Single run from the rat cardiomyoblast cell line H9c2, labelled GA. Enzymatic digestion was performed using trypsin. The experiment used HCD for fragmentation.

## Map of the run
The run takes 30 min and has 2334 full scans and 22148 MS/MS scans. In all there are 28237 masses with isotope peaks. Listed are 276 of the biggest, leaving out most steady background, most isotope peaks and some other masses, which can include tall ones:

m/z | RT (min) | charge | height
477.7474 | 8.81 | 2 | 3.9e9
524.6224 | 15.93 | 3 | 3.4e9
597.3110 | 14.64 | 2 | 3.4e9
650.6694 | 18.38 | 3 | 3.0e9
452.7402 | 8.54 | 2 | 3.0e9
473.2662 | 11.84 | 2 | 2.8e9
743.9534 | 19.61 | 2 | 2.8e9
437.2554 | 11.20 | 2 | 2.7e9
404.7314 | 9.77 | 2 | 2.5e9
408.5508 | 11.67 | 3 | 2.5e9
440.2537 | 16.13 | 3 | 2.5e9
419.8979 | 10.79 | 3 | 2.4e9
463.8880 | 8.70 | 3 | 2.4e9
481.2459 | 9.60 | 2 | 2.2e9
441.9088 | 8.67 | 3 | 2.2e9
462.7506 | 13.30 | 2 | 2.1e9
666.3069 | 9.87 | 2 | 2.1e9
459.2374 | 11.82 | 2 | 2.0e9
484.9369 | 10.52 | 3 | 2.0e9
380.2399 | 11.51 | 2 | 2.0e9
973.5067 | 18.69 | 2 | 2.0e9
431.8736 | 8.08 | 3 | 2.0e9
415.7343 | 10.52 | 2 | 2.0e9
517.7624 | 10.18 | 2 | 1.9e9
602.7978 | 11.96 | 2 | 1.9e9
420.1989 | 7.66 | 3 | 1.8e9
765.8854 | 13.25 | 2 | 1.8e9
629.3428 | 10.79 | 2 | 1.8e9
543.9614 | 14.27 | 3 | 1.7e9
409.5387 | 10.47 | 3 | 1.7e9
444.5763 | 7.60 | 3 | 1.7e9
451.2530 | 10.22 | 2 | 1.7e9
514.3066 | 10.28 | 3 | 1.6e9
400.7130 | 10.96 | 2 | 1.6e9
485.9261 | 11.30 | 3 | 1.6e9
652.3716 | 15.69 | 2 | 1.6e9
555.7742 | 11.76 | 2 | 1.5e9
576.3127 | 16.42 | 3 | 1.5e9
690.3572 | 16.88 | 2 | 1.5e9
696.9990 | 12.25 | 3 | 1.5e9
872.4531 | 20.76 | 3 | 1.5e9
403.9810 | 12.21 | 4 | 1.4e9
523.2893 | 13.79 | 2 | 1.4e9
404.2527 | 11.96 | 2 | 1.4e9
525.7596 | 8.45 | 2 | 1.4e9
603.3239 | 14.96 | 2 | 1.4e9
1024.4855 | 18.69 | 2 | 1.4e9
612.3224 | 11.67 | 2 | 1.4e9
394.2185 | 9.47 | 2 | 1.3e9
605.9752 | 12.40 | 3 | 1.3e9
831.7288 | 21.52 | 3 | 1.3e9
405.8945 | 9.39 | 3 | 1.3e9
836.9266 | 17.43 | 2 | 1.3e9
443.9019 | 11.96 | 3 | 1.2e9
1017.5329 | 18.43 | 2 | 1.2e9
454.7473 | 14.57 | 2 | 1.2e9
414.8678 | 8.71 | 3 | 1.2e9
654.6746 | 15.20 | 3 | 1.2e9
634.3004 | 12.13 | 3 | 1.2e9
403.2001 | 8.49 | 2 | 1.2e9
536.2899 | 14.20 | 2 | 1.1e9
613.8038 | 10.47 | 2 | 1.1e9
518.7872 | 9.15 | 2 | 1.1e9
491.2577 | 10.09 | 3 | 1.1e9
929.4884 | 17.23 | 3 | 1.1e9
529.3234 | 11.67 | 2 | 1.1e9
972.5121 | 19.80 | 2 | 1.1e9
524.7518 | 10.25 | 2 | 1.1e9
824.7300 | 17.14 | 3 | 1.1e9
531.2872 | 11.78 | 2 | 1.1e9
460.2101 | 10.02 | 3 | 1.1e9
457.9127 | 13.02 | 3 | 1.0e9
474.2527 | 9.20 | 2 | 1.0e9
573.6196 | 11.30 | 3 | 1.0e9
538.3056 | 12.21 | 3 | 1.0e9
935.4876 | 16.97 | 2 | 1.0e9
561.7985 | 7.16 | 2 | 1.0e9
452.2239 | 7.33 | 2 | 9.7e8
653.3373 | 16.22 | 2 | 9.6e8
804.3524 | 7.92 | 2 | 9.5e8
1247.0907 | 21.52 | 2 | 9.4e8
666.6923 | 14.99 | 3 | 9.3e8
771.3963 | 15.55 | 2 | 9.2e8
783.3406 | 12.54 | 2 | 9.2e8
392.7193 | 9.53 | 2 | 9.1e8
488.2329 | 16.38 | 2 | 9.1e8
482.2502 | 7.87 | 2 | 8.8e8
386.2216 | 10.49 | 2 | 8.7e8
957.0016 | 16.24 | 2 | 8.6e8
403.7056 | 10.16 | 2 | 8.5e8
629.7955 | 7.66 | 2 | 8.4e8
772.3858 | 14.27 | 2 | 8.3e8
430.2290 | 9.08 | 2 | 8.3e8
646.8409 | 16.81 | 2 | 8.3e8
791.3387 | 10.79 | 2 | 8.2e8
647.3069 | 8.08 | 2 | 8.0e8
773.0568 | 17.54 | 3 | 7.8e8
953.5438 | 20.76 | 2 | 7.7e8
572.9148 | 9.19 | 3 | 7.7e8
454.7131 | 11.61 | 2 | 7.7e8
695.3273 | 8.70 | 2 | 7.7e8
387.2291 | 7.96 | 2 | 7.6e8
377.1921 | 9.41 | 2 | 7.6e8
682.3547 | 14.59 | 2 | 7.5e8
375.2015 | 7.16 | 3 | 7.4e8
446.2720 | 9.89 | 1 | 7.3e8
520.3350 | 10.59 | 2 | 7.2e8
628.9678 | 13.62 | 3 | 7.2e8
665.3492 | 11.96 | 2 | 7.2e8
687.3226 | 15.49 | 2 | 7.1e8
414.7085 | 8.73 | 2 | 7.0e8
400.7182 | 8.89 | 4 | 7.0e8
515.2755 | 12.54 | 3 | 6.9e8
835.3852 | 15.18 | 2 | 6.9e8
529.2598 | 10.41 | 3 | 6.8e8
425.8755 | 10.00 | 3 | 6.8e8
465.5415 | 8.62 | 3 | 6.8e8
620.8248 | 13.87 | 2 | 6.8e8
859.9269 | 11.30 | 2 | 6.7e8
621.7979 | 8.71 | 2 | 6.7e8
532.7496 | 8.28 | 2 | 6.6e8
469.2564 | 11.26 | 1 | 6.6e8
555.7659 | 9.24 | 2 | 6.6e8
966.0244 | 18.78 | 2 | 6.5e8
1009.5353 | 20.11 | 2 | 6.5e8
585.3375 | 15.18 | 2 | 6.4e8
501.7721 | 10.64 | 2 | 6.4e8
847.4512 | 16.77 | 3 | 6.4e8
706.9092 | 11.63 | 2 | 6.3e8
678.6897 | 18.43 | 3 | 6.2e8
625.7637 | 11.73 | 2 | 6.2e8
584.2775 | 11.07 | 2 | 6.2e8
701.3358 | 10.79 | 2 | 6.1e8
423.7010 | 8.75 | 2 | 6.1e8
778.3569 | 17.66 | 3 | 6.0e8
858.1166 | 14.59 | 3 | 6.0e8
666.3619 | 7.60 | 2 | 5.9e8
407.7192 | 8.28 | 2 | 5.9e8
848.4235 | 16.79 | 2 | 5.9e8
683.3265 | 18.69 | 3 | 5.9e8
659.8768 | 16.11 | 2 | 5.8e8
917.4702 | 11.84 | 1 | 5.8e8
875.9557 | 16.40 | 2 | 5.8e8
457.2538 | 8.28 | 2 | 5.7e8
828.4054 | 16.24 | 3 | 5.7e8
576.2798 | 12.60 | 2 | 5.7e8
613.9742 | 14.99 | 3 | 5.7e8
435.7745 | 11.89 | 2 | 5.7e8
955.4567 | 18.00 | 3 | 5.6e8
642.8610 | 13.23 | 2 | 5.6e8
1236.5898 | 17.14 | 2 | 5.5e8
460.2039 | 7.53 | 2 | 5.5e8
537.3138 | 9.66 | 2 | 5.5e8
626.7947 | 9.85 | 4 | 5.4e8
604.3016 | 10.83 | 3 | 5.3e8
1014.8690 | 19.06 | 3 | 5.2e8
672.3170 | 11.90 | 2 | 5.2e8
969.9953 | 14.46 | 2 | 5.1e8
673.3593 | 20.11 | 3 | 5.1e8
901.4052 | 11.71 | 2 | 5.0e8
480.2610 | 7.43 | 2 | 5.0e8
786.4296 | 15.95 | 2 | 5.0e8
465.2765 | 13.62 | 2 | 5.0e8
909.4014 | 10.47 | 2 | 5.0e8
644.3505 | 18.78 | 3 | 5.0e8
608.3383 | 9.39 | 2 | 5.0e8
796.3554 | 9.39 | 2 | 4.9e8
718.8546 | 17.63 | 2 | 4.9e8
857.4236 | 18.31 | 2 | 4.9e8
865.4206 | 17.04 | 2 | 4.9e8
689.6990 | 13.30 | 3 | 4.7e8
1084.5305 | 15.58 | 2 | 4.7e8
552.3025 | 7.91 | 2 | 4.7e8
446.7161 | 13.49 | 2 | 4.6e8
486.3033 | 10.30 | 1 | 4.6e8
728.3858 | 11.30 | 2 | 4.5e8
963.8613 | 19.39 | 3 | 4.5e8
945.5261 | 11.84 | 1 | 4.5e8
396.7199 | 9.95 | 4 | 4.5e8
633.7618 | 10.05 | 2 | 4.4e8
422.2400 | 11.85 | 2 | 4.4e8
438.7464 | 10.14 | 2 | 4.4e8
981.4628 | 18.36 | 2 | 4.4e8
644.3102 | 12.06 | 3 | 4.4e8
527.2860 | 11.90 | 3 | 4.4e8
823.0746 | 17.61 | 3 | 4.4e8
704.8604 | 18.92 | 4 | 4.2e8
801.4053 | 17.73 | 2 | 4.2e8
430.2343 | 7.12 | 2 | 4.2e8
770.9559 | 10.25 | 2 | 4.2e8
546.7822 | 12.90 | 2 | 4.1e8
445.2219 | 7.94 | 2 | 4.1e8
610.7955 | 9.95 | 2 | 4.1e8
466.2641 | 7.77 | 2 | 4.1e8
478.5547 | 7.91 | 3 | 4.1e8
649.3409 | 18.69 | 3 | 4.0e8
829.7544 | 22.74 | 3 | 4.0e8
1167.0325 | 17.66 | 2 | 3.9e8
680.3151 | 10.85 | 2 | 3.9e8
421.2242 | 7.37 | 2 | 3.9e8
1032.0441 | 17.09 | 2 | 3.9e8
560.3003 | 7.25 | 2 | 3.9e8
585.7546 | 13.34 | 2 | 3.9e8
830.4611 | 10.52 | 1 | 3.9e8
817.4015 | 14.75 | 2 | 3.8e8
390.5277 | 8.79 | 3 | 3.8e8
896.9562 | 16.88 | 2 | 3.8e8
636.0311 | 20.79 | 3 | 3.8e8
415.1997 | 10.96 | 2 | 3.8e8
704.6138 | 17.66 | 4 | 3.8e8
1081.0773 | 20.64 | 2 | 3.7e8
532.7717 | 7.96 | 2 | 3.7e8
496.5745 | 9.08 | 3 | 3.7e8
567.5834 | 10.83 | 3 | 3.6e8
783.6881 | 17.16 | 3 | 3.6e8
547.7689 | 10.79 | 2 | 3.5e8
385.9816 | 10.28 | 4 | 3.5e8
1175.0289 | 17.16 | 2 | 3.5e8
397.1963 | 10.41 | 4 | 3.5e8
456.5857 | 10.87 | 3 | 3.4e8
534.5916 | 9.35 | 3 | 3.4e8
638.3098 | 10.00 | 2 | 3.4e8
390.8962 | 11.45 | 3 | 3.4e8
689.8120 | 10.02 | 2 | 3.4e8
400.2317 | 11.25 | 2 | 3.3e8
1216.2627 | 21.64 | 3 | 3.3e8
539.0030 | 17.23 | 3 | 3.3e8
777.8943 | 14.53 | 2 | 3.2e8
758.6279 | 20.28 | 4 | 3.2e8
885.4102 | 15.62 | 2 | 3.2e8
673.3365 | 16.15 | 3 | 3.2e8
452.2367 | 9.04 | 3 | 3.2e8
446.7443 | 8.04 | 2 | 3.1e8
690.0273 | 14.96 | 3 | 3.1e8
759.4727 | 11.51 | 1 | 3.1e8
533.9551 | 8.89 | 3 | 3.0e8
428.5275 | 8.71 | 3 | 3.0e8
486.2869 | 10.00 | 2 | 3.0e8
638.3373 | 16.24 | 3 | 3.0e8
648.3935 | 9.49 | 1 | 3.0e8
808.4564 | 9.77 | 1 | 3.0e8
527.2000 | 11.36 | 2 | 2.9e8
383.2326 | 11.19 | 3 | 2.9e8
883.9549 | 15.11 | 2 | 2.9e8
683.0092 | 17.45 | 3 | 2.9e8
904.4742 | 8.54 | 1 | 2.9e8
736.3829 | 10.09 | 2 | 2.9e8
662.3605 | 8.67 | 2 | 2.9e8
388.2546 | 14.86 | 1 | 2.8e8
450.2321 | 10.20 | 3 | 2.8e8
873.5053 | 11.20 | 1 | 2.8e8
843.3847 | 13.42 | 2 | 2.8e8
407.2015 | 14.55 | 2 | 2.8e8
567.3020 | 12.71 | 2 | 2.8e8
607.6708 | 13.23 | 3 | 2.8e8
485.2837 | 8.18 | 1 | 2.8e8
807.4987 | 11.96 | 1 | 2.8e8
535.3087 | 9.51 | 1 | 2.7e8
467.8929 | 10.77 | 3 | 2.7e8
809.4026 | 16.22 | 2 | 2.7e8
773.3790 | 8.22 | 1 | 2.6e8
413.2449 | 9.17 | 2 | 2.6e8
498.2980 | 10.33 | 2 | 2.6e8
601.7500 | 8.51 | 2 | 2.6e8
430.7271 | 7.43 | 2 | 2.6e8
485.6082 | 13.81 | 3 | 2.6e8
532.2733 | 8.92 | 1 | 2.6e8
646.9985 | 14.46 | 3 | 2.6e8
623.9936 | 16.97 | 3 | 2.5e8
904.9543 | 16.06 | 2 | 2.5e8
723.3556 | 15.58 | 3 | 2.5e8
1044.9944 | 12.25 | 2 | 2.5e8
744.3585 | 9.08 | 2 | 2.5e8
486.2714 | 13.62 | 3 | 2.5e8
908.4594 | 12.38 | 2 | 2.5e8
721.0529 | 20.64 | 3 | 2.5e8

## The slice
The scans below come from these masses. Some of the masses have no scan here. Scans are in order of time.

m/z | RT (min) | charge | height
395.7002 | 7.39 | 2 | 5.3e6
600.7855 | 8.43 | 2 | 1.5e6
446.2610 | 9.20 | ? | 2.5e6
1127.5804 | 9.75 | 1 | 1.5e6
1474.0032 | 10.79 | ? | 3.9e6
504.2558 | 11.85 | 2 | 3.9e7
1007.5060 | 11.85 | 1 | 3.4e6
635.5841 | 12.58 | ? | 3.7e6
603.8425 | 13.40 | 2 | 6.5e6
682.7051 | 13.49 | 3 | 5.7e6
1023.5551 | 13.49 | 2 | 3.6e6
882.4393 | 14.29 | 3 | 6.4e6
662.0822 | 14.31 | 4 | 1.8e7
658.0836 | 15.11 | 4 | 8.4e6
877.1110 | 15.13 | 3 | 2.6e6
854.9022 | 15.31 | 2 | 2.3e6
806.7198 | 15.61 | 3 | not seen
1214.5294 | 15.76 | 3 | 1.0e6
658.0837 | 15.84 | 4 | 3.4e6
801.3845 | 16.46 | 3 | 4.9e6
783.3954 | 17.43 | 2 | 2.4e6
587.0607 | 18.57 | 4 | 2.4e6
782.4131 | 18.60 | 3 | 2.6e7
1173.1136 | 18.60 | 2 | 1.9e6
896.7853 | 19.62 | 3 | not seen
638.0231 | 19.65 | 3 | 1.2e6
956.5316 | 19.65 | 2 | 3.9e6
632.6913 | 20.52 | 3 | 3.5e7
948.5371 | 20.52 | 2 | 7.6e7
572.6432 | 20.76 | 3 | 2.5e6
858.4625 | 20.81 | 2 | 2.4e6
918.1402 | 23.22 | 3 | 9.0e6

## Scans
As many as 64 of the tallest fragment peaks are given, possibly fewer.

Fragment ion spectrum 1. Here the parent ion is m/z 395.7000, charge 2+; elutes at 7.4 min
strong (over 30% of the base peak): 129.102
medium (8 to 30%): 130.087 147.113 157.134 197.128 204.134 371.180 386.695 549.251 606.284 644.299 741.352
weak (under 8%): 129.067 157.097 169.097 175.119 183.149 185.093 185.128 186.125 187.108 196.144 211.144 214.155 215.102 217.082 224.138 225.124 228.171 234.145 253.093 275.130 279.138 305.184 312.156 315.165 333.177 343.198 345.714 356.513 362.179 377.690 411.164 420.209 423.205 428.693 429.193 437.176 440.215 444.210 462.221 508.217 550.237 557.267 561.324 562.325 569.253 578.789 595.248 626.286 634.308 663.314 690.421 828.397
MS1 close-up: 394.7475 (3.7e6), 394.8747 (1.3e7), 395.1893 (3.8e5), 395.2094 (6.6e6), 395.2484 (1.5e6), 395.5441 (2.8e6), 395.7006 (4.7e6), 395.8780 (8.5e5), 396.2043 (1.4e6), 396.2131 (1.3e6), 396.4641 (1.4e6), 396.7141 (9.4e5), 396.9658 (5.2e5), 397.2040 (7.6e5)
Identified fragments:
147.113: y1 +K
204.134: y2 +G
333.177: y3 +E
462.221: y4 +E
549.251: y5 +S
275.130: y5^2
129.102: y1-H2O
130.087: y1-NH3
186.125: y2-H2O
187.108: y2-NH3
315.165: y3-H2O
444.210: y4-H2O
224.138: b2-H2O
225.124: b2-NH3
312.156: b3-NH3
440.215: b4-H2O
569.253: b5-H2O
214.155: a2
386.695: precursor-H2O^2
Leading candidate: QISEEGK
Assignment confidence: very high, 99%

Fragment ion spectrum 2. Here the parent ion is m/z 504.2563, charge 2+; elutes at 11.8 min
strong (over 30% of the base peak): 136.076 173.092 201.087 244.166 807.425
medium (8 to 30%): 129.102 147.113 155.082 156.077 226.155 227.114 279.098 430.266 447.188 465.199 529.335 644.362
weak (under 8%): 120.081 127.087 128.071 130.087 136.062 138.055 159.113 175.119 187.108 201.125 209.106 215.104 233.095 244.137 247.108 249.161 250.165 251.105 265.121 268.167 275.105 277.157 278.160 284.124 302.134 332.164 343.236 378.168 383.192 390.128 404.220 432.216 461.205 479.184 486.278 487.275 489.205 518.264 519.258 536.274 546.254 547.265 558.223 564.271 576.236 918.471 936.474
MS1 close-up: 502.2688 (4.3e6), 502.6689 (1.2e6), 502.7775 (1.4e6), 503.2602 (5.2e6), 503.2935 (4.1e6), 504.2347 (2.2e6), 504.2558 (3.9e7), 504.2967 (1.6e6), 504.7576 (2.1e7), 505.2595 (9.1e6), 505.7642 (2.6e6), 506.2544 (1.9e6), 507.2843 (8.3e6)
Identified fragments:
147.113: y1 +K
244.166: y2 +P
343.236: y3 +V
430.266: y4 +S
529.335: y5 +V
644.362: y6 +D
807.425: y7 +Y
404.220: y7^2
936.474: y8 +E
201.087: b2 +AE
129.102: y1-H2O
130.087: y1-NH3
226.155: y2-H2O
173.092: a2
159.113: internal-VS-CO
187.108: internal-VS
215.104: internal-DV
251.105: internal-YD-CO
279.098: internal-YD
284.124: internal-DVS-H2O
302.134: internal-DVS
378.168: internal-YDV
465.199: internal-YDVS
136.076: imm. Y
Leading candidate: AEYDVSVPK
Assignment confidence: very high, 99%

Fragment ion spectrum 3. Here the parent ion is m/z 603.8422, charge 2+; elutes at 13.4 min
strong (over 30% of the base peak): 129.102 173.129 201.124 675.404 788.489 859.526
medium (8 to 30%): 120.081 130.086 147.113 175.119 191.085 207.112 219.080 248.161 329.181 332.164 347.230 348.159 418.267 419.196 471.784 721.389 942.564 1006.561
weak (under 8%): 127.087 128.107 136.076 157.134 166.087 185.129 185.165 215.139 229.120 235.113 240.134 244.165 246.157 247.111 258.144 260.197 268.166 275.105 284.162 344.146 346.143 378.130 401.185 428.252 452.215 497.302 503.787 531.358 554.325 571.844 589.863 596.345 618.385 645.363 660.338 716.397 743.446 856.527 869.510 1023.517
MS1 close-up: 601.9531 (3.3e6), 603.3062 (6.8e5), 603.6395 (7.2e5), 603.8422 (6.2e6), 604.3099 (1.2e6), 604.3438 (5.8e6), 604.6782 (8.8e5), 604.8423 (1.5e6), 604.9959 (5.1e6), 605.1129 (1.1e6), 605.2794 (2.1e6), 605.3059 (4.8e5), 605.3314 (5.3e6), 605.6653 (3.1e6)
Identified fragments:
147.113: y1 +K
248.161: y2 +T
347.230: y3 +V
418.267: y4 +A
618.385: y6 +SL
675.404: y7 +G
788.489: y8 +L
859.526: y9 +A
1006.561: y10 +M[Oxidation]
503.787: y10^2
201.124: b2 +TV
348.159: b3 +M[Oxidation]
419.196: b4 +A
129.102: y1-H2O
130.086: y1-NH3
942.564: y10-CH4SO
471.784: y10-CH4SO^2
284.162: b3-CH4SO
401.185: b4-H2O
173.129: a2
571.844: precursor-CH4SO^2
157.134: internal-AL-CO
185.129: internal-AL
191.085: internal-M[Oxidation]A-CO
219.080: internal-M[Oxidation]A
240.134: internal-LGS-H2O
247.111: internal-VM[Oxidation]
258.144: internal-LGS
329.181: internal-ALGS
332.164: internal-M[Oxidation]AL
Leading candidate: TVM[Oxidation]ALGSLAVTK
Assignment confidence: very high, 99%

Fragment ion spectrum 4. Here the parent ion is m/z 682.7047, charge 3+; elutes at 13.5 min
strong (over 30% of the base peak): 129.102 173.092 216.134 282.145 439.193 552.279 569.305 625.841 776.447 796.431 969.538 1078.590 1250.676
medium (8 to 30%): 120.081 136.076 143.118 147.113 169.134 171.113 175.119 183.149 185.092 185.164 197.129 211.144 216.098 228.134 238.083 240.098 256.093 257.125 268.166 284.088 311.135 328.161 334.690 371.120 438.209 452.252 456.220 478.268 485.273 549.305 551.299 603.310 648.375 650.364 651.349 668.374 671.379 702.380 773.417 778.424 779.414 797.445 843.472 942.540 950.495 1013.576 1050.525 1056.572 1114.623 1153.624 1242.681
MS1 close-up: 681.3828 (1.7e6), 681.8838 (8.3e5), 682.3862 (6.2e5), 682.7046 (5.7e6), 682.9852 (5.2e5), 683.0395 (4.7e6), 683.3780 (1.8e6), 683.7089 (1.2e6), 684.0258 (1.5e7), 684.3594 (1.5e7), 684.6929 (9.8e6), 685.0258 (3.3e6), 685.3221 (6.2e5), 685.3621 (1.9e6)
Identified fragments:
173.092: y2 +PG
603.310: y6
702.380: y7 +V
773.417: y8 +A
969.538: y10 +PV
485.273: y10^2
1056.572: y11 +S
1153.624: y12 +P
1250.676: y13 +P
625.841: y13^2
328.161: b3 +QAQ
456.220: b4 +Q
569.305: b5 +I
668.374: b6 +V
796.431: b7 +Q
311.135: b3-NH3
438.209: b4-H2O
439.193: b4-NH3
551.299: b5-H2O
552.279: b5-NH3
650.364: b6-H2O
651.349: b6-NH3
778.424: b7-H2O
143.118: internal-VA-CO
169.134: internal-PV-CO
171.113: internal-VA
185.092: internal-PS
197.129: internal-PV
216.098: internal-SQ
216.134: internal-SK
228.134: internal-VQ
257.125: internal-QQ
268.166: internal-PVA
282.145: internal-PPS
452.252: internal-PSPVA
478.268: internal-PPSPV
549.305: internal-PPSPVA
Leading candidate: QAQQIVQPPSPVAVSQSKPG
Assignment confidence: high, 95%

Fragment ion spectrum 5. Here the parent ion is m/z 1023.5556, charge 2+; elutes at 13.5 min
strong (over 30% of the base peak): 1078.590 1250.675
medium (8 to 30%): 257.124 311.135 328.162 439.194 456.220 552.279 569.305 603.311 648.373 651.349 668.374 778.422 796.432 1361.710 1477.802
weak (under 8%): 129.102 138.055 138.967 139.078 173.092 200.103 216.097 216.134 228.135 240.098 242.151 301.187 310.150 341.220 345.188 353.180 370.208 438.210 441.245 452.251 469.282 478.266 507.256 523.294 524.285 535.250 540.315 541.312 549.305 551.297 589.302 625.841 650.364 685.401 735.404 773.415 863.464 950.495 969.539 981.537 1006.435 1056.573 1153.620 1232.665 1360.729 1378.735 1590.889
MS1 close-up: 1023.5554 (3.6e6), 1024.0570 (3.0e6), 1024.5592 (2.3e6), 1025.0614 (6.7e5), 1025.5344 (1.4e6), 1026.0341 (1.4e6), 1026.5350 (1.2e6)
Same neutral mass as scan 4, at another charge and at about the same time. The peaks in common include that scan's y2, y6, y8, y10, y11, y12, y13 and y13^2.
Identified fragments:
173.092: y2 +PG
301.187: y3 +K
603.311: y6 +SQS
773.415: y8 +AV
969.539: y10 +PV
1056.573: y11 +S
1153.620: y12 +P
1250.675: y13 +P
625.841: y13^2
1378.735: y14 +Q
1477.802: y15 +V
1590.889: y16 +I
200.103: b2 +QA
328.162: b3 +Q
456.220: b4 +Q
569.305: b5 +I
668.374: b6 +V
796.432: b7 +Q
370.208: y4-H2O
1232.665: y13-H2O
1360.729: y14-H2O
1361.710: y14-NH3
310.150: b3-H2O
311.135: b3-NH3
438.210: b4-H2O
439.194: b4-NH3
551.297: b5-H2O
552.279: b5-NH3
650.364: b6-H2O
651.349: b6-NH3
778.422: b7-H2O
541.312: a5
216.097: internal-SQ
216.134: internal-SK
228.135: internal-VQ
242.151: internal-QI
257.124: internal-QQ
341.220: internal-QIV
441.245: internal-AQQI
452.251: internal-PSPVA
478.266: internal-PPSPV
549.305: internal-PPSPVA
Leading candidate: QAQQIVQPPSPVAVSQSKPG
Assignment confidence: very high, 99%

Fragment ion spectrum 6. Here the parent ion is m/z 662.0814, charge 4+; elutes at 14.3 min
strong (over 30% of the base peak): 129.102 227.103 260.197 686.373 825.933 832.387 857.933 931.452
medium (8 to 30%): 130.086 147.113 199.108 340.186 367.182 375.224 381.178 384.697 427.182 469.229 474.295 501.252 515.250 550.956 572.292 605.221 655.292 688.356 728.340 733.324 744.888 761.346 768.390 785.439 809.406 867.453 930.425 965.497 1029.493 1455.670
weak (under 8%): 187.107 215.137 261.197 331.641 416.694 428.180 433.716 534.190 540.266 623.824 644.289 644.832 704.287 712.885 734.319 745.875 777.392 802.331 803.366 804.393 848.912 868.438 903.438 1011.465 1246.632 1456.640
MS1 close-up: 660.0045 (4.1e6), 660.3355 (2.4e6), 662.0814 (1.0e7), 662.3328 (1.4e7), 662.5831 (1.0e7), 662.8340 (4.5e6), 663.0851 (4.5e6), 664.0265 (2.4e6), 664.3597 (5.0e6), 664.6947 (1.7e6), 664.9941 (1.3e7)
Identified fragments:
147.113: y1 +K
260.197: y2 +I
375.224: y3 +D
474.295: y4 +V
686.373: y6 +PD
785.439: y7 +V
1246.632: y11
623.824: y11^2
688.356: y12^2 +E
744.888: y13^2 +I
809.406: y14^2 +E
857.933: y15^2 +P
572.292: y15^3
331.641: b6^2
761.346: b7 +V
381.178: b7^2
832.387: b8 +A
416.694: b8^2
931.452: b9 +V
129.102: y1-H2O
130.086: y1-NH3
712.885: y13-CH4SO^2
825.933: y15-CH4SO^2
848.912: y15-H2O^2
768.390: b8-CH4SO
867.453: b9-CH4SO
1011.465: b10-NH3
804.393: a8
199.108: internal-PE-CO
227.103: internal-PE
340.186: internal-PEI
427.182: internal-PDVD
469.229: internal-PEIE
540.266: internal-PDVDI
655.292: internal-PEIEGE
Leading candidate: VKGDM[Oxidation]DVAVPEIEGEM[Oxidation]KVPDVDIK
Assignment confidence: very high, 99%

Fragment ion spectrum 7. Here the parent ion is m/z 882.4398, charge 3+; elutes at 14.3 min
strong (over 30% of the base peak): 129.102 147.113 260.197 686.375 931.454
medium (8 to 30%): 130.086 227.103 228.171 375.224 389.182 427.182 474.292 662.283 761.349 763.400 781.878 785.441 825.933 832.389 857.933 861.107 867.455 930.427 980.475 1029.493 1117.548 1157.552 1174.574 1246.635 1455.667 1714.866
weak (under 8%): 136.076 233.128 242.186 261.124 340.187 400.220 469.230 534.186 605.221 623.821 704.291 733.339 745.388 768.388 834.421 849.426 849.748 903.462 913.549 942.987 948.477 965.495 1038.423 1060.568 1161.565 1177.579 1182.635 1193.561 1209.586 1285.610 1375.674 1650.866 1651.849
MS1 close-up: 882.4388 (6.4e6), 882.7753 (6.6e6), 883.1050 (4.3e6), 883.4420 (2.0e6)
The same neutral mass as scan 6, at another charge and at about the same time. Shared peaks include scan 6's y2, y3, y4, y6, y7, y11, y11^2 and y15^2.
Identified fragments:
147.113: y1 +K
260.197: y2 +I
375.224: y3 +D
474.292: y4 +V
686.375: y6 +PD
785.441: y7 +V
1060.568: y9 +M[Oxidation]K
1246.635: y11 +GE
623.821: y11^2
1375.674: y12 +E
1714.866: y15 +PEI
857.933: y15^2
942.987: y17^2 +AV
228.171: b2 +VK
400.220: b4 +GD
662.283: b6 +M[Oxidation]D
761.349: b7 +V
832.389: b8 +A
931.454: b9 +V
1157.552: b11 +PE
980.475: b18^2
1193.561: b22^2
129.102: y1-H2O
130.086: y1-NH3
242.186: y2-H2O
1182.635: y11-CH4SO
1650.866: y15-CH4SO
825.933: y15-CH4SO^2
849.426: y15-NH3^2
768.388: b8-CH4SO
867.455: b9-CH4SO
903.462: a9
861.107: precursor-CH4SO^3
227.103: internal-PE
340.187: internal-PEI
427.182: internal-PDVD
469.230: internal-PEIE
Leading candidate: VKGDM[Oxidation]DVAVPEIEGEM[Oxidation]KVPDVDIK
Assignment confidence: very high, 99%

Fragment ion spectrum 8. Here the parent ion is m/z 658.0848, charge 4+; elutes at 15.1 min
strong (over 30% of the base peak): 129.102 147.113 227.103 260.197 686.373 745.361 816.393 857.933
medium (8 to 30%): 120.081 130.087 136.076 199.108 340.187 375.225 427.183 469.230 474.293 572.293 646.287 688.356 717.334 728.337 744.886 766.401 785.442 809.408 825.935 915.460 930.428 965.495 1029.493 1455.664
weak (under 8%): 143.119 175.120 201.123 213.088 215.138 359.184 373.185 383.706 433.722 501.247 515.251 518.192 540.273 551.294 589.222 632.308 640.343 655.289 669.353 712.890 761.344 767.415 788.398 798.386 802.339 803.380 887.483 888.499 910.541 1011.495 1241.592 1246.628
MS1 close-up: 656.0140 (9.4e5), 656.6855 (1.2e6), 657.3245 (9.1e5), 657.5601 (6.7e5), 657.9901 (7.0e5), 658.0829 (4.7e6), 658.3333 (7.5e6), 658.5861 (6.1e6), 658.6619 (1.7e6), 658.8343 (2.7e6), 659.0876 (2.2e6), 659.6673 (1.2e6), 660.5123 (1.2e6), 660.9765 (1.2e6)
Relative to scan 6, the neutral mass is about 15.99 Da lighter. Shared peaks include scan 6's y4, y6, y7, y11, y13^2, y14^2, y15^2 and y15^3. Shifted by that mass, divided by the ion's charge: that scan's b7 to 745.361, b7^2 to 373.185, b8 to 816.393, b9 to 915.460.
Identified fragments:
147.113: y1 +K
260.197: y2 +I
375.225: y3 +D
474.293: y4 +V
686.373: y6 +PD
785.442: y7 +V
1246.628: y11
744.886: y13^2 +IE
809.408: y14^2 +E
857.933: y15^2 +P
572.293: y15^3
646.287: b6
745.361: b7 +V
373.185: b7^2
816.393: b8 +A
915.460: b9 +V
129.102: y1-H2O
130.087: y1-NH3
669.353: y6-NH3
712.890: y13-CH4SO^2
825.935: y15-CH4SO^2
728.337: b7-NH3
798.386: b8-H2O
788.398: a8
199.108: internal-PE-CO
213.088: internal-PD
227.103: internal-PE
340.187: internal-PEI
427.183: internal-PDVD
469.230: internal-PEIE
Leading candidate: VKGDMDVAVPEIEGEM[Oxidation]KVPDVDIK
Assignment confidence: very high, 99%

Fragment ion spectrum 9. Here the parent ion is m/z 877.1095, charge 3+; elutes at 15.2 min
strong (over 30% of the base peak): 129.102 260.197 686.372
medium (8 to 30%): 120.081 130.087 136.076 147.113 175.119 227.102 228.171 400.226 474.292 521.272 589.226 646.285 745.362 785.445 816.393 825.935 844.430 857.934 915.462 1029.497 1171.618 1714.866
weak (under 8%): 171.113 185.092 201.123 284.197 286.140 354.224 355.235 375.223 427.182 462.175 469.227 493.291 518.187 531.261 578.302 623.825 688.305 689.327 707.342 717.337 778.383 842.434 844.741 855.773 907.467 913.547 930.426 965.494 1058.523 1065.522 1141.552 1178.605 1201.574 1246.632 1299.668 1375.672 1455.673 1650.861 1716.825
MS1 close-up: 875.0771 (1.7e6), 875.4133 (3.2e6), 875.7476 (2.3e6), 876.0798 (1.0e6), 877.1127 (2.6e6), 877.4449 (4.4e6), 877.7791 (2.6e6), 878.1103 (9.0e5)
The same neutral mass as scan 8, at another charge and at about the same time. The peaks in common include scan 8's y1, y2, y3, y4, y6, y7, y11 and y15^2.
Identified fragments:
147.113: y1 +K
260.197: y2 +I
375.223: y3 +D
474.292: y4 +V
686.372: y6 +PD
785.445: y7 +V
913.547: y8 +K
1246.632: y11 +GEM[Oxidation]
623.825: y11^2
1375.672: y12 +E
1714.866: y15 +PEI
857.934: y15^2
907.467: y16^2 +V
1201.574: y22^2
228.171: b2 +VK
400.226: b4 +GD
531.261: b5 +M
646.285: b6 +D
745.362: b7 +V
816.393: b8 +A
915.462: b9 +V
1141.552: b11 +PE
129.102: y1-H2O
130.087: y1-NH3
1171.618: y10-H2O
1650.861: y15-CH4SO
825.935: y15-CH4SO^2
855.773: precursor-CH4SO^3
171.113: internal-VA
227.102: internal-PE
286.140: internal-DVA
427.182: internal-PDVD
469.227: internal-PEIE
Leading candidate: VKGDMDVAVPEIEGEM[Oxidation]KVPDVDIK
Assignment confidence: very high, 99%

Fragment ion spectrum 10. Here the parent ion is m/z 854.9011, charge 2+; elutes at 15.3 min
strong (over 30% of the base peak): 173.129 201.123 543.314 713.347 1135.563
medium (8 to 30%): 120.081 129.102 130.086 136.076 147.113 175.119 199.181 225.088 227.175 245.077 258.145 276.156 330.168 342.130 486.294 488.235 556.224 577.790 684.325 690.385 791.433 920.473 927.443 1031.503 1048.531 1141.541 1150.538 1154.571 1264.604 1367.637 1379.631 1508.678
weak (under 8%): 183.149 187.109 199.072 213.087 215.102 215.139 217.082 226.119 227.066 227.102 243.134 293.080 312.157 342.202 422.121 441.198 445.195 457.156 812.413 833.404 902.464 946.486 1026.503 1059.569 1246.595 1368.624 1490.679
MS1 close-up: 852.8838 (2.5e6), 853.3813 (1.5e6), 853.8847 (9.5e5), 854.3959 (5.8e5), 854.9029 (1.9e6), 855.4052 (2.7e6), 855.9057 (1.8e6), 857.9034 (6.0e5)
Identified fragments:
147.113: y1 +K
276.156: y2 +E
486.294: y4 +PL
543.314: y5 +G
690.385: y6 +F
791.433: y7 +T
920.473: y8 +E
1048.531: y9 +Q
1135.563: y10 +S
1264.604: y11 +E
1379.631: y12 +D
1508.678: y13 +E
201.123: b2 +SL
330.168: b3 +E
445.195: b4 +D
129.102: y1-H2O
130.086: y1-NH3
258.145: y2-H2O
902.464: y8-H2O
1031.503: y9-NH3
1246.595: y11-H2O
1490.679: y13-H2O
312.157: b3-H2O
556.224: b5-H2O
173.129: a2
199.072: internal-ES-H2O
215.139: internal-LE-CO
217.082: internal-ES
227.066: internal-ED-H2O
243.134: internal-LE
245.077: internal-ED
120.081: imm. F
Leading candidate: SLEDESQETFGPLEK
Assignment confidence: very high, 99%

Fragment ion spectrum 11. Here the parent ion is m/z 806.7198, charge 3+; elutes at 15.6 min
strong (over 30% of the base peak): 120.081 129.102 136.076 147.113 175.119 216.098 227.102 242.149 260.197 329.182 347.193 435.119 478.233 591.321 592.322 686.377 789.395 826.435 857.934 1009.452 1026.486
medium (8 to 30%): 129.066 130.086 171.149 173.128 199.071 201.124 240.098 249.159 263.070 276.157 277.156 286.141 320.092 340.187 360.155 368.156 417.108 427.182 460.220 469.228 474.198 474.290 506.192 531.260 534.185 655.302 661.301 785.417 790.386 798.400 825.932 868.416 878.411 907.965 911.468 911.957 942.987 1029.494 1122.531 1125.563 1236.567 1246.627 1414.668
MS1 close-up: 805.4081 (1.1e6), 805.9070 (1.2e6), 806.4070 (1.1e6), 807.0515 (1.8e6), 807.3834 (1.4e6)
Against scan 9, the neutral mass is about 211.17 Da lighter. Shared peaks include scan 9's y1, y2, y4, y6, y11 and y15^2. Shifted by that mass: scan 9's b5 to 320.092 (b3 here), b6 to 435.119 (b4 here), b7 to 534.185 (b5 here).
Identified fragments:
147.113: y1 +K
260.197: y2 +I
474.290: y4 +VD
686.377: y6 +PD
1246.627: y11
857.934: y15^2
942.987: y17^2 +AV
320.092: b3 +GDM[Oxidation]
435.119: b4 +D
534.185: b5 +V
129.102: y1-H2O
130.086: y1-NH3
825.932: y15-CH4SO^2
417.108: b4-H2O
506.192: a5
286.141: internal-DVA
340.187: internal-PEI
427.182: internal-PDVD
469.228: internal-PEIE
826.435: y15-CH4SO^2 13C
Leading candidate: GDM[Oxidation]DVAVPEIEGEM[Oxidation]KVPDVDIK
Assignment confidence: high, 90%

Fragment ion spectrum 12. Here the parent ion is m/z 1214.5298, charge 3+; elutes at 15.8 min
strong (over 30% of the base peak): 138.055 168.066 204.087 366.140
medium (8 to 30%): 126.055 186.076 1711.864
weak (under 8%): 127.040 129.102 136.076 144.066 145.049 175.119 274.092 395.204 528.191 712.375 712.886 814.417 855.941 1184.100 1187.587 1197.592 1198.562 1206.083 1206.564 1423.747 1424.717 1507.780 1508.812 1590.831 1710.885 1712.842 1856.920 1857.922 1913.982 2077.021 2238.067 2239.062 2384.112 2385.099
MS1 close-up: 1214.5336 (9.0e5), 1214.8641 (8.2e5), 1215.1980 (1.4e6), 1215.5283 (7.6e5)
Identified fragments: nothing assigned
Leading candidate: unknown

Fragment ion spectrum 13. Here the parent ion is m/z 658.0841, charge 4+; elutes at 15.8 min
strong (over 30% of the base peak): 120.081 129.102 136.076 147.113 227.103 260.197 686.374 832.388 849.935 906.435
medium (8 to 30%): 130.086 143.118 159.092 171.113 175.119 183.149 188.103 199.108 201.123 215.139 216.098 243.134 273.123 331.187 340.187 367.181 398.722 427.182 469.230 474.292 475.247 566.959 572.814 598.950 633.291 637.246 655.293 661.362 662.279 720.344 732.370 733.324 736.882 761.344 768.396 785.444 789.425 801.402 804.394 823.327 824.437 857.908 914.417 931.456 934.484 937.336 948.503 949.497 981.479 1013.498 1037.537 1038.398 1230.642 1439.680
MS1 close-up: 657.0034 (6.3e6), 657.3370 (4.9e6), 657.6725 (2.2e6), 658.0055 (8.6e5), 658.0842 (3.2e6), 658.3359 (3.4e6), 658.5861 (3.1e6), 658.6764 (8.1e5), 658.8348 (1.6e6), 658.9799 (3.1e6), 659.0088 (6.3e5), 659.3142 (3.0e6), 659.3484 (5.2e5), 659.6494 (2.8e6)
Same neutral mass as scan 9, at another charge. A modification may sit on another residue here, which would move the fragments between the two sites. Recurring here: that scan's y1, y2, y4, y6 and y7.
Identified fragments:
147.113: y1 +K
260.197: y2 +I
474.292: y4 +VD
686.374: y6 +PD
785.444: y7 +V
1230.642: y11
736.882: y13^2 +IE
801.402: y14^2 +E
849.935: y15^2 +P
566.959: y15^3
662.279: b6
761.344: b7 +V
832.388: b8 +A
931.456: b9 +V
129.102: y1-H2O
130.086: y1-NH3
1439.680: b14-NH3
720.344: b14-NH3^2
804.394: a8
340.187: internal-PEI
427.182: internal-PDVD
469.230: internal-PEIE
655.293: internal-PEIEGE
Leading candidate: VKGDM[Oxidation]DVAVPEIEGEMKVPDVDIK
Assignment confidence: very high, 99%

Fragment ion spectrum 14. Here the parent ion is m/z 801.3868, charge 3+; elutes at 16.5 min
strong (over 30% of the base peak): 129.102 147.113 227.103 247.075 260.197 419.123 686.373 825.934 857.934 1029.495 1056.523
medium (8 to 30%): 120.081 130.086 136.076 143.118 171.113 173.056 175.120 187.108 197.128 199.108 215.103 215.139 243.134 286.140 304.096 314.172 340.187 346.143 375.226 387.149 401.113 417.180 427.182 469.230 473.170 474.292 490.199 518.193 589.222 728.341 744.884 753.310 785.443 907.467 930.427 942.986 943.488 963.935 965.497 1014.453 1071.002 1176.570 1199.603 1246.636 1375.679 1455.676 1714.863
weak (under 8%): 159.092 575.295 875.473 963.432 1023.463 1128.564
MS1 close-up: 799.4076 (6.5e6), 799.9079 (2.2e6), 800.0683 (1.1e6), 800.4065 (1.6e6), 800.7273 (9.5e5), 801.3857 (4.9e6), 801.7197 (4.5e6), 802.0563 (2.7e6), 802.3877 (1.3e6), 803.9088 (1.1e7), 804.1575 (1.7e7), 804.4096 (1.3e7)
Relative to scan 11, this peptide measures about 16.00 Da lighter. Shared peaks include scan 11's y1, y2, y4, y6, y11, y15^2 and y17^2. Shifted by that mass: scan 11's b3 to 304.096, b4 to 419.123, b5 to 518.193.
Identified fragments:
147.113: y1 +K
260.197: y2 +I
375.226: y3 +D
474.292: y4 +V
686.373: y6 +PD
785.443: y7 +V
1246.636: y11
1375.679: y12 +E
744.884: y13^2 +I
1714.863: y15 +PE
857.934: y15^2
907.467: y16^2 +V
942.986: y17^2 +A
173.056: b2 +GD
304.096: b3 +M
419.123: b4 +D
518.193: b5 +V
129.102: y1-H2O
130.086: y1-NH3
825.934: y15-CH4SO^2
875.473: y16-CH4SO^2
401.113: b4-H2O
490.199: a5
143.118: internal-VA-CO
171.113: internal-VA
187.108: internal-DV-CO
197.128: internal-VP
199.108: internal-PE-CO
215.103: internal-DV
215.139: internal-EI-CO
227.103: internal-PE
243.134: internal-EI
247.075: internal-DM
286.140: internal-DVA
340.187: internal-PEI
346.143: internal-MDV
417.180: internal-MDVA
427.182: internal-PDVD
469.230: internal-PEIE
943.488: y17^2 13C
Leading candidate: GDMDVAVPEIEGEM[Oxidation]KVPDVDIK
Assignment confidence: very high, 99%

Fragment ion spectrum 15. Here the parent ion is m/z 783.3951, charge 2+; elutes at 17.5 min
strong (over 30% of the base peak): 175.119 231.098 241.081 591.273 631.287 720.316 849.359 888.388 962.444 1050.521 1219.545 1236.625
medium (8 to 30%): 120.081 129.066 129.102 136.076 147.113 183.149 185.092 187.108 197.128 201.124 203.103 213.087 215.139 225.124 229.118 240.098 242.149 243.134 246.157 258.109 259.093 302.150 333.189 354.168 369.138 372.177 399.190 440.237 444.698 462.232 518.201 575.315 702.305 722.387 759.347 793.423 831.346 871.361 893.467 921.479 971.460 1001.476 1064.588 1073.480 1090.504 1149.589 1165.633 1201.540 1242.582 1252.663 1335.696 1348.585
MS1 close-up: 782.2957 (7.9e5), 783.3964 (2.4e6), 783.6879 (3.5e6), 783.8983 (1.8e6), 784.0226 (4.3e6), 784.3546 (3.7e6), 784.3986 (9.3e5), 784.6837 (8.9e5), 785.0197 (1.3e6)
Identified fragments:
175.119: y1 +R
575.315: y5
722.387: y6 +F
793.423: y7 +A
921.479: y8 +Q
1050.521: y9 +E
1149.589: y10 +V
1236.625: y11 +S
1335.696: y12 +V
231.098: b2 +TE
213.087: b2-H2O
399.190: b4-H2O
203.103: a2
120.081: imm. F
Leading candidate: TEVSVEQAFGELTR
Assignment confidence: very high, 99%
Apparently also in the isolation window: M[Oxidation]QQNIQELEEQLEEEESAR (3+, m/z 783.69): y2 246.157, y3 333.189, y4 462.232, b4 518.201, y5 591.273, b5 631.287, y6 720.316, b6 759.347, y7 849.359, b7 888.388, y8 962.444, b8 1001.476, y9 1090.504, y10 1219.545, y11 1348.585

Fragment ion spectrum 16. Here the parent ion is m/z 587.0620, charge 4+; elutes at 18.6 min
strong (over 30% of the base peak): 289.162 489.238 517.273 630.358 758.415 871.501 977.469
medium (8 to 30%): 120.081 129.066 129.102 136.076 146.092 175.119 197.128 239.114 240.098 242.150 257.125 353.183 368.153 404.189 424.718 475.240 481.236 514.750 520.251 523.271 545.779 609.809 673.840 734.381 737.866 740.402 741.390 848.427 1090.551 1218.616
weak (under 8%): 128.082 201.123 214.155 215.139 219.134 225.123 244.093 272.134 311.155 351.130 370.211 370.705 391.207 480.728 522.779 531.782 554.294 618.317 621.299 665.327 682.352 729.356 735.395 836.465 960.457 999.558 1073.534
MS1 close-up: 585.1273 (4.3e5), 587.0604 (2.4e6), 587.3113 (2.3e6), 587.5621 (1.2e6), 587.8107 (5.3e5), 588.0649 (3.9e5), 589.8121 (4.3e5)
Identified fragments:
175.119: y1 +R
289.162: y2 +N
404.189: y3 +D
517.273: y4 +L
630.358: y5 +L
758.415: y6 +Q
871.501: y7 +L
999.558: y8 +Q
391.207: b4
520.251: b5 +E
621.299: b6 +T
311.155: b6^2
734.381: b7 +L
848.427: b8 +N
424.718: b8^2
977.469: b9 +E
489.238: b9^2
1090.551: b10 +I
545.779: b10^2
1218.616: b11 +Q
609.809: b11^2
673.840: b12^2 +Q
737.866: b13^2 +Q
272.134: y2-NH3
740.402: y6-H2O
741.390: y6-NH3
370.705: y6-H2O^2
480.728: b9-NH3^2
1073.534: b10-NH3
665.327: b12-NH3^2
729.356: b13-NH3^2
197.128: internal-TL-H2O
214.155: internal-IQ-CO
215.139: internal-TL
242.150: internal-IQ
244.093: internal-NE
257.125: internal-QQ
370.211: internal-IQQ
Leading candidate: PGVHETLNEIQQQLQLLDNR
Assignment confidence: very high, 99%

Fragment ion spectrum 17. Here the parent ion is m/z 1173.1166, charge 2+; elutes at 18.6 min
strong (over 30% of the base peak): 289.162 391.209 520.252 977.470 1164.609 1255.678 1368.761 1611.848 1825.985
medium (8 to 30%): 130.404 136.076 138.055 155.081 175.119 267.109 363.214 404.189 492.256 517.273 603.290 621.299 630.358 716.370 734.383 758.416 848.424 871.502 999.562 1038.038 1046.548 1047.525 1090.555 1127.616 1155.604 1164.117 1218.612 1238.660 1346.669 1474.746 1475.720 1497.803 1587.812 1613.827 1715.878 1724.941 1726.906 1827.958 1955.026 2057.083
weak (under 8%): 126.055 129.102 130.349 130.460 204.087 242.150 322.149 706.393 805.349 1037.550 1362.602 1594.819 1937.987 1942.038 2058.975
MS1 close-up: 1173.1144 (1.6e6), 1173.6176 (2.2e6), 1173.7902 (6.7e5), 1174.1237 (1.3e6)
The same neutral mass as scan 16, in a different charge state and at about the same time. The peaks in common include scan 16's y1, y2, y3, y4, y5, y6, y7 and y8.
Identified fragments:
175.119: y1 +R
289.162: y2 +N
404.189: y3 +D
517.273: y4 +L
630.358: y5 +L
758.416: y6 +Q
871.502: y7 +L
999.562: y8 +Q
1127.616: y9 +Q
1255.678: y10 +Q
1368.761: y11 +I
1497.803: y12 +E
1611.848: y13 +N
1724.941: y14 +L
1825.985: y15 +T
1955.026: y16 +E
1046.548: y17^2 +H
155.081: b2 +PG
391.209: b4 +VH
520.252: b5 +E
621.299: b6 +T
734.383: b7 +L
848.424: b8 +N
977.470: b9 +E
1090.555: b10 +I
1218.612: b11 +Q
1346.669: b12 +Q
1587.812: b14 +QL
1715.878: b15 +Q
1942.038: b17 +LL
2057.083: b18 +D
1238.660: y10-NH3
1594.819: y13-NH3
1937.987: y16-NH3
1038.038: y17-NH3^2
603.290: b6-H2O
716.370: b7-H2O
363.214: a4
492.256: a5
706.393: a7
1164.117: precursor-H2O^2
1164.609: precursor-NH3^2
242.150: internal-IQ
267.109: internal-HE
Leading candidate: PGVHETLNEIQQQLQLLDNR
Assignment confidence: very high, 99%

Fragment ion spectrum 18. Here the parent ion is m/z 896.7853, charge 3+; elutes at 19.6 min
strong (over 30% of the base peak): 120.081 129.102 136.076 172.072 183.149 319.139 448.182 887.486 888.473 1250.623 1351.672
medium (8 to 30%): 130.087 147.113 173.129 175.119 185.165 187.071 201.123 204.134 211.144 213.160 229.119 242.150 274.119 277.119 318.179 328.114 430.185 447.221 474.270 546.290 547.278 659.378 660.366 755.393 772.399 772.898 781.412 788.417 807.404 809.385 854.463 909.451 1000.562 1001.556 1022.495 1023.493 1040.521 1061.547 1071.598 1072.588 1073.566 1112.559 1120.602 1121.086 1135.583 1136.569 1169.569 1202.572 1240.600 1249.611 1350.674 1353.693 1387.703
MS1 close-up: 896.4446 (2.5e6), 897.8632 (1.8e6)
Identified fragments: nothing assigned
Leading candidate: unknown
Some peaks fit a peptide that may have been co-isolated: NGFEPASLKEEVGEEAIVELVENGK (3+, m/z 896.45): y1 147.113, b2 172.072, y2 204.134, y3 318.179, b3 319.139, y4 447.221, b4 448.182, y5 546.290, y7 788.417, y8 887.486, y9 1000.562, y10 1071.598, b11 1202.572

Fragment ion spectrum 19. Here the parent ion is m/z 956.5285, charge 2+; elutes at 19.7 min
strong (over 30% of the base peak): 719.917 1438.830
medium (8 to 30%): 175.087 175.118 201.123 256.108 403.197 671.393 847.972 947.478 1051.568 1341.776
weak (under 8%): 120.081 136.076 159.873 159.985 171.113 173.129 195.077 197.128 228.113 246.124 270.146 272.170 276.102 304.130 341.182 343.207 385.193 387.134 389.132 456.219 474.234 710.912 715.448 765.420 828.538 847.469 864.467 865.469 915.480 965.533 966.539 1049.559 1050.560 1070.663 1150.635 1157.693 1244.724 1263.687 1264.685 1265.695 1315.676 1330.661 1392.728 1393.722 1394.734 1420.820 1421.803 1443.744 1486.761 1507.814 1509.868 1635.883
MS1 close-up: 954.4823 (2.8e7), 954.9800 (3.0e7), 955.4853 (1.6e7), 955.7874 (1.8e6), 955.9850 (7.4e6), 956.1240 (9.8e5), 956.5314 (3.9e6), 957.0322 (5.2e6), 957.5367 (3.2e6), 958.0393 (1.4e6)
Identified fragments:
175.118: y1 +R
715.448: y6
828.538: y7 +L
1070.663: y9 +IE
1157.693: y10 +S
1244.724: y11 +S
1341.776: y12 +P
671.393: y12^2
1438.830: y13 +P
719.917: y13^2
1509.868: y14 +A
201.123: b2 +VT
403.197: b3 +W[Oxidation]
474.234: b4 +A
1420.820: y13-H2O
1421.803: y13-NH3
710.912: y13-H2O^2
847.469: y15-H2O^2
385.193: b3-H2O
456.219: b4-H2O
173.129: a2
304.130: internal-TW[Oxidation]
847.972: y15-H2O^2 13C
Leading candidate: VTW[Oxidation]APPSSIELTNLLVR
Assignment confidence: high, 90%

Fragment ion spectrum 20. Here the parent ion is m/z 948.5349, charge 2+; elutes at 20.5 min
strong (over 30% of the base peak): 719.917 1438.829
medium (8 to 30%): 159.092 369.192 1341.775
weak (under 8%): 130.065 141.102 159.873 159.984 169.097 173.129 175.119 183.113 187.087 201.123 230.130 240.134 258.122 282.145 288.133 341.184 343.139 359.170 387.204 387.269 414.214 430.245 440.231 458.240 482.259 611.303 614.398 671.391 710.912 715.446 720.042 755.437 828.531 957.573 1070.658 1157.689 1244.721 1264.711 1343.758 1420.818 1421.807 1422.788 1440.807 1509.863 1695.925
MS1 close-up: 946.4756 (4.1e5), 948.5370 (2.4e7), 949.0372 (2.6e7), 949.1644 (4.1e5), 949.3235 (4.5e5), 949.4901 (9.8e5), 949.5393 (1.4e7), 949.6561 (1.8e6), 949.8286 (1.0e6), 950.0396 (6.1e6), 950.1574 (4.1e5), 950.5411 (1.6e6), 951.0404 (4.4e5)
Relative to scan 19, the neutral mass is about 15.99 Da lighter. Shared peaks include that scan's y9, y10, y11, y12, y12^2, y13, y13^2 and y14. Shifted by that mass: that scan's b3 to 387.204, b4 to 458.240.
Identified fragments:
175.119: y1 +R
387.269: y3 +LV
614.398: y5 +NL
715.446: y6 +T
828.531: y7 +L
957.573: y8 +E
1070.658: y9 +I
1157.689: y10 +S
1244.721: y11 +S
1341.775: y12 +P
671.391: y12^2
1438.829: y13 +P
719.917: y13^2
1509.863: y14 +A
755.437: y14^2
201.123: b2 +VT
387.204: b3 +W
458.240: b4 +A
1420.818: y13-H2O
1421.807: y13-NH3
710.912: y13-H2O^2
183.113: b2-H2O
369.192: b3-H2O
440.231: b4-H2O
173.129: a2
430.245: a4
141.102: internal-AP-CO
169.097: internal-AP
230.130: internal-WA-CO
258.122: internal-WA
282.145: internal-PPS
288.133: internal-TW
359.170: internal-TWA
482.259: internal-PPSSI
611.303: internal-PPSSIE
159.092: imm. W
Leading candidate: VTWAPPSSIELTNLLVR
Assignment confidence: very high, 99%

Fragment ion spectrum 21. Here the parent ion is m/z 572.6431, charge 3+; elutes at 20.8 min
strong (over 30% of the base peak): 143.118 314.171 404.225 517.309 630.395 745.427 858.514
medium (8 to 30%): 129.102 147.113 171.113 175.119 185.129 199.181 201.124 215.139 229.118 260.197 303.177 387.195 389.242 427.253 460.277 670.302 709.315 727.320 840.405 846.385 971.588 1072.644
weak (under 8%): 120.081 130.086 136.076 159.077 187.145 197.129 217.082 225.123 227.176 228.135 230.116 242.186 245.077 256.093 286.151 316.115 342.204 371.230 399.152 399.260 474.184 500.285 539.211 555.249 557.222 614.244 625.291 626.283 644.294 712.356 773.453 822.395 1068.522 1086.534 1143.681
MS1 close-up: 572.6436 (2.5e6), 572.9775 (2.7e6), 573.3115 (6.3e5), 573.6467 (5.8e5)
Identified fragments:
175.119: y1 +R
303.177: y2 +Q
404.225: y3 +T
517.309: y4 +I
630.395: y5 +I
745.427: y6 +D
858.514: y7 +I
971.588: y8 +I
1072.644: y9 +T
1143.681: y10 +A
171.113: b2 +GI
228.135: b3 +G
644.294: b7
1086.534: b11
286.151: y2-NH3
387.195: y3-NH3
500.285: y4-NH3
555.249: b6-H2O
626.283: b7-H2O
727.320: b8-H2O
840.405: b9-H2O
1068.522: b11-H2O
143.118: a2
159.077: internal-GT
187.145: internal-TI-CO
197.129: internal-TI-H2O
199.181: internal-II-CO
201.124: internal-ID-CO
215.139: internal-TI
217.082: internal-TD
227.176: internal-II
229.118: internal-ID
230.116: internal-TQ
245.077: internal-DE
316.115: internal-DEA
342.204: internal-IID
399.260: internal-ATII
Leading candidate: GIGTDEATIIDIITQR
Assignment confidence: very high, 99%

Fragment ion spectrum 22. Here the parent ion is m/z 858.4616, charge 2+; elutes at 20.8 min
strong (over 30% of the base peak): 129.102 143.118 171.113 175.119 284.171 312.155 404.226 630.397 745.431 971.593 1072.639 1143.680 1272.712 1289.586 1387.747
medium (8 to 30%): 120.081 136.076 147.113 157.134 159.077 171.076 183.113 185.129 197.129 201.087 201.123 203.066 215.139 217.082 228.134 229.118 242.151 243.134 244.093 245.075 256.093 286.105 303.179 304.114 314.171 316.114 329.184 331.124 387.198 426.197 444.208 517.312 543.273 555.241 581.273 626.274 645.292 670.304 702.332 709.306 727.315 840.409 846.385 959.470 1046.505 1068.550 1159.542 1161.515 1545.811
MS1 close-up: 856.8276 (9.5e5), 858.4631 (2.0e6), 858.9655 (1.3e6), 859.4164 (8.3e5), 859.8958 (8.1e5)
The same neutral mass as scan 21, at another charge and at about the same time. Recurring here: that scan's y2, y3, y4, y5, y6, y8, y9 and y10.
Identified fragments:
175.119: y1 +R
303.179: y2 +Q
404.226: y3 +T
517.312: y4 +I
630.397: y5 +I
745.431: y6 +D
971.593: y8 +II
1072.639: y9 +T
1143.680: y10 +A
1272.712: y11 +E
1387.747: y12 +D
1545.811: y14 +GT
171.113: b2 +GI
228.134: b3 +G
329.184: b4 +T
444.208: b5 +D
387.198: y3-NH3
426.197: b5-H2O
555.241: b6-H2O
626.274: b7-H2O
727.315: b8-H2O
840.409: b9-H2O
143.118: a2
159.077: internal-GT
197.129: internal-TI-H2O
201.087: internal-EA
201.123: internal-ID-CO
215.139: internal-TI
217.082: internal-TD
229.118: internal-ID
316.114: internal-DEA
Leading candidate: GIGTDEATIIDIITQR
Assignment confidence: very high, 99%

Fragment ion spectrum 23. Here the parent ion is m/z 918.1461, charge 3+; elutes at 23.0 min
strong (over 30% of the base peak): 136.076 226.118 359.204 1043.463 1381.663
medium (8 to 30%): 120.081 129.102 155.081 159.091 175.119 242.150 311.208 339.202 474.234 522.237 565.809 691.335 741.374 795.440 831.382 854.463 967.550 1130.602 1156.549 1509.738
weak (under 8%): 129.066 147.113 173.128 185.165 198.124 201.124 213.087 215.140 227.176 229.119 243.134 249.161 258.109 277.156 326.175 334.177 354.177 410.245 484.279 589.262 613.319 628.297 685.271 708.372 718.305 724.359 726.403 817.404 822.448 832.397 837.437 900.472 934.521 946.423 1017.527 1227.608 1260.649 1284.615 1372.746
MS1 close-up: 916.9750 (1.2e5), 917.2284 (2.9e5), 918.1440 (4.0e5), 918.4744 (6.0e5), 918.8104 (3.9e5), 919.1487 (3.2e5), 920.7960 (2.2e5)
Identified fragments:
175.119: y1 +R
359.204: y3 +PS
474.234: y4 +D
589.262: y5 +D
718.305: y6 +E
831.382: y7 +L
946.423: y8 +D
1043.463: y9 +P
522.237: y9^2
1156.549: y10 +I
1227.608: y11 +A
1284.615: y12 +G
1381.663: y13 +P
691.335: y13^2
1509.738: y15 +GA
242.150: b2 +LQ
628.297: b6
741.374: b7 +L
854.463: b8 +L
967.550: b9 +L
1130.602: b10 +Y
724.359: b7-NH3
837.437: b8-NH3
129.066: internal-AG
155.081: internal-PG
201.124: internal-DL-CO
213.087: internal-PD
215.140: internal-EL-CO
226.118: internal-GAP
227.176: internal-LL
229.119: internal-DL
243.134: internal-EL
249.161: internal-LY-CO
258.109: internal-AGE
277.156: internal-LY
334.177: internal-YLG
339.202: internal-LGAP
685.271: internal-PDLEDD
136.076: imm. Y
Leading candidate: LQAGEELLLYLGAPGAIPDLEDDPSR
Assignment confidence: high, 90%

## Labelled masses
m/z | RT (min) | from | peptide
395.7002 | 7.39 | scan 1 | QISEEGK
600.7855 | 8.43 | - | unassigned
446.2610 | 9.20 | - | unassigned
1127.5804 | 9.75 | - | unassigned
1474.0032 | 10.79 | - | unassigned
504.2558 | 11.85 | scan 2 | AEYDVSVPK
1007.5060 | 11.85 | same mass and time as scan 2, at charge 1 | AEYDVSVPK
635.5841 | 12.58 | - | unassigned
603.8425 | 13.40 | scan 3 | TVM[Oxidation]ALGSLAVTK
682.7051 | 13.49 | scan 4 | QAQQIVQPPSPVAVSQSKPG
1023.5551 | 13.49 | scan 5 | QAQQIVQPPSPVAVSQSKPG
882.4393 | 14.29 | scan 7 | VKGDM[Oxidation]DVAVPEIEGEM[Oxidation]KVPDVDIK
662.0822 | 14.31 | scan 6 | VKGDM[Oxidation]DVAVPEIEGEM[Oxidation]KVPDVDIK
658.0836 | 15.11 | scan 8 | VKGDMDVAVPEIEGEM[Oxidation]KVPDVDIK
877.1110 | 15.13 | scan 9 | VKGDMDVAVPEIEGEM[Oxidation]KVPDVDIK
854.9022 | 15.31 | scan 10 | SLEDESQETFGPLEK
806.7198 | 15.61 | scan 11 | GDM[Oxidation]DVAVPEIEGEM[Oxidation]KVPDVDIK
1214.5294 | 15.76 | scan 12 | unassigned
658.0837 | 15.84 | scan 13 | VKGDM[Oxidation]DVAVPEIEGEMKVPDVDIK
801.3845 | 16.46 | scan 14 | GDMDVAVPEIEGEM[Oxidation]KVPDVDIK
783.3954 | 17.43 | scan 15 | TEVSVEQAFGELTR
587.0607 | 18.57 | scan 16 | PGVHETLNEIQQQLQLLDNR
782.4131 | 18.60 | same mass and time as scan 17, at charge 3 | PGVHETLNEIQQQLQLLDNR
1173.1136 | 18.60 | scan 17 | PGVHETLNEIQQQLQLLDNR
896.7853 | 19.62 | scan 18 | unassigned
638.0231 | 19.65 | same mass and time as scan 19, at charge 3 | VTW[Oxidation]APPSSIELTNLLVR
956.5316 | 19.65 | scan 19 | VTW[Oxidation]APPSSIELTNLLVR
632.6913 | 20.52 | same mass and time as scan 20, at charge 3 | VTWAPPSSIELTNLLVR
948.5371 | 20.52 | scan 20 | VTWAPPSSIELTNLLVR
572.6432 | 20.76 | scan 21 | GIGTDEATIIDIITQR
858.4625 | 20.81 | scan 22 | GIGTDEATIIDIITQR
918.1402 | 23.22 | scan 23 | LQAGEELLLYLGAPGAIPDLEDDPSR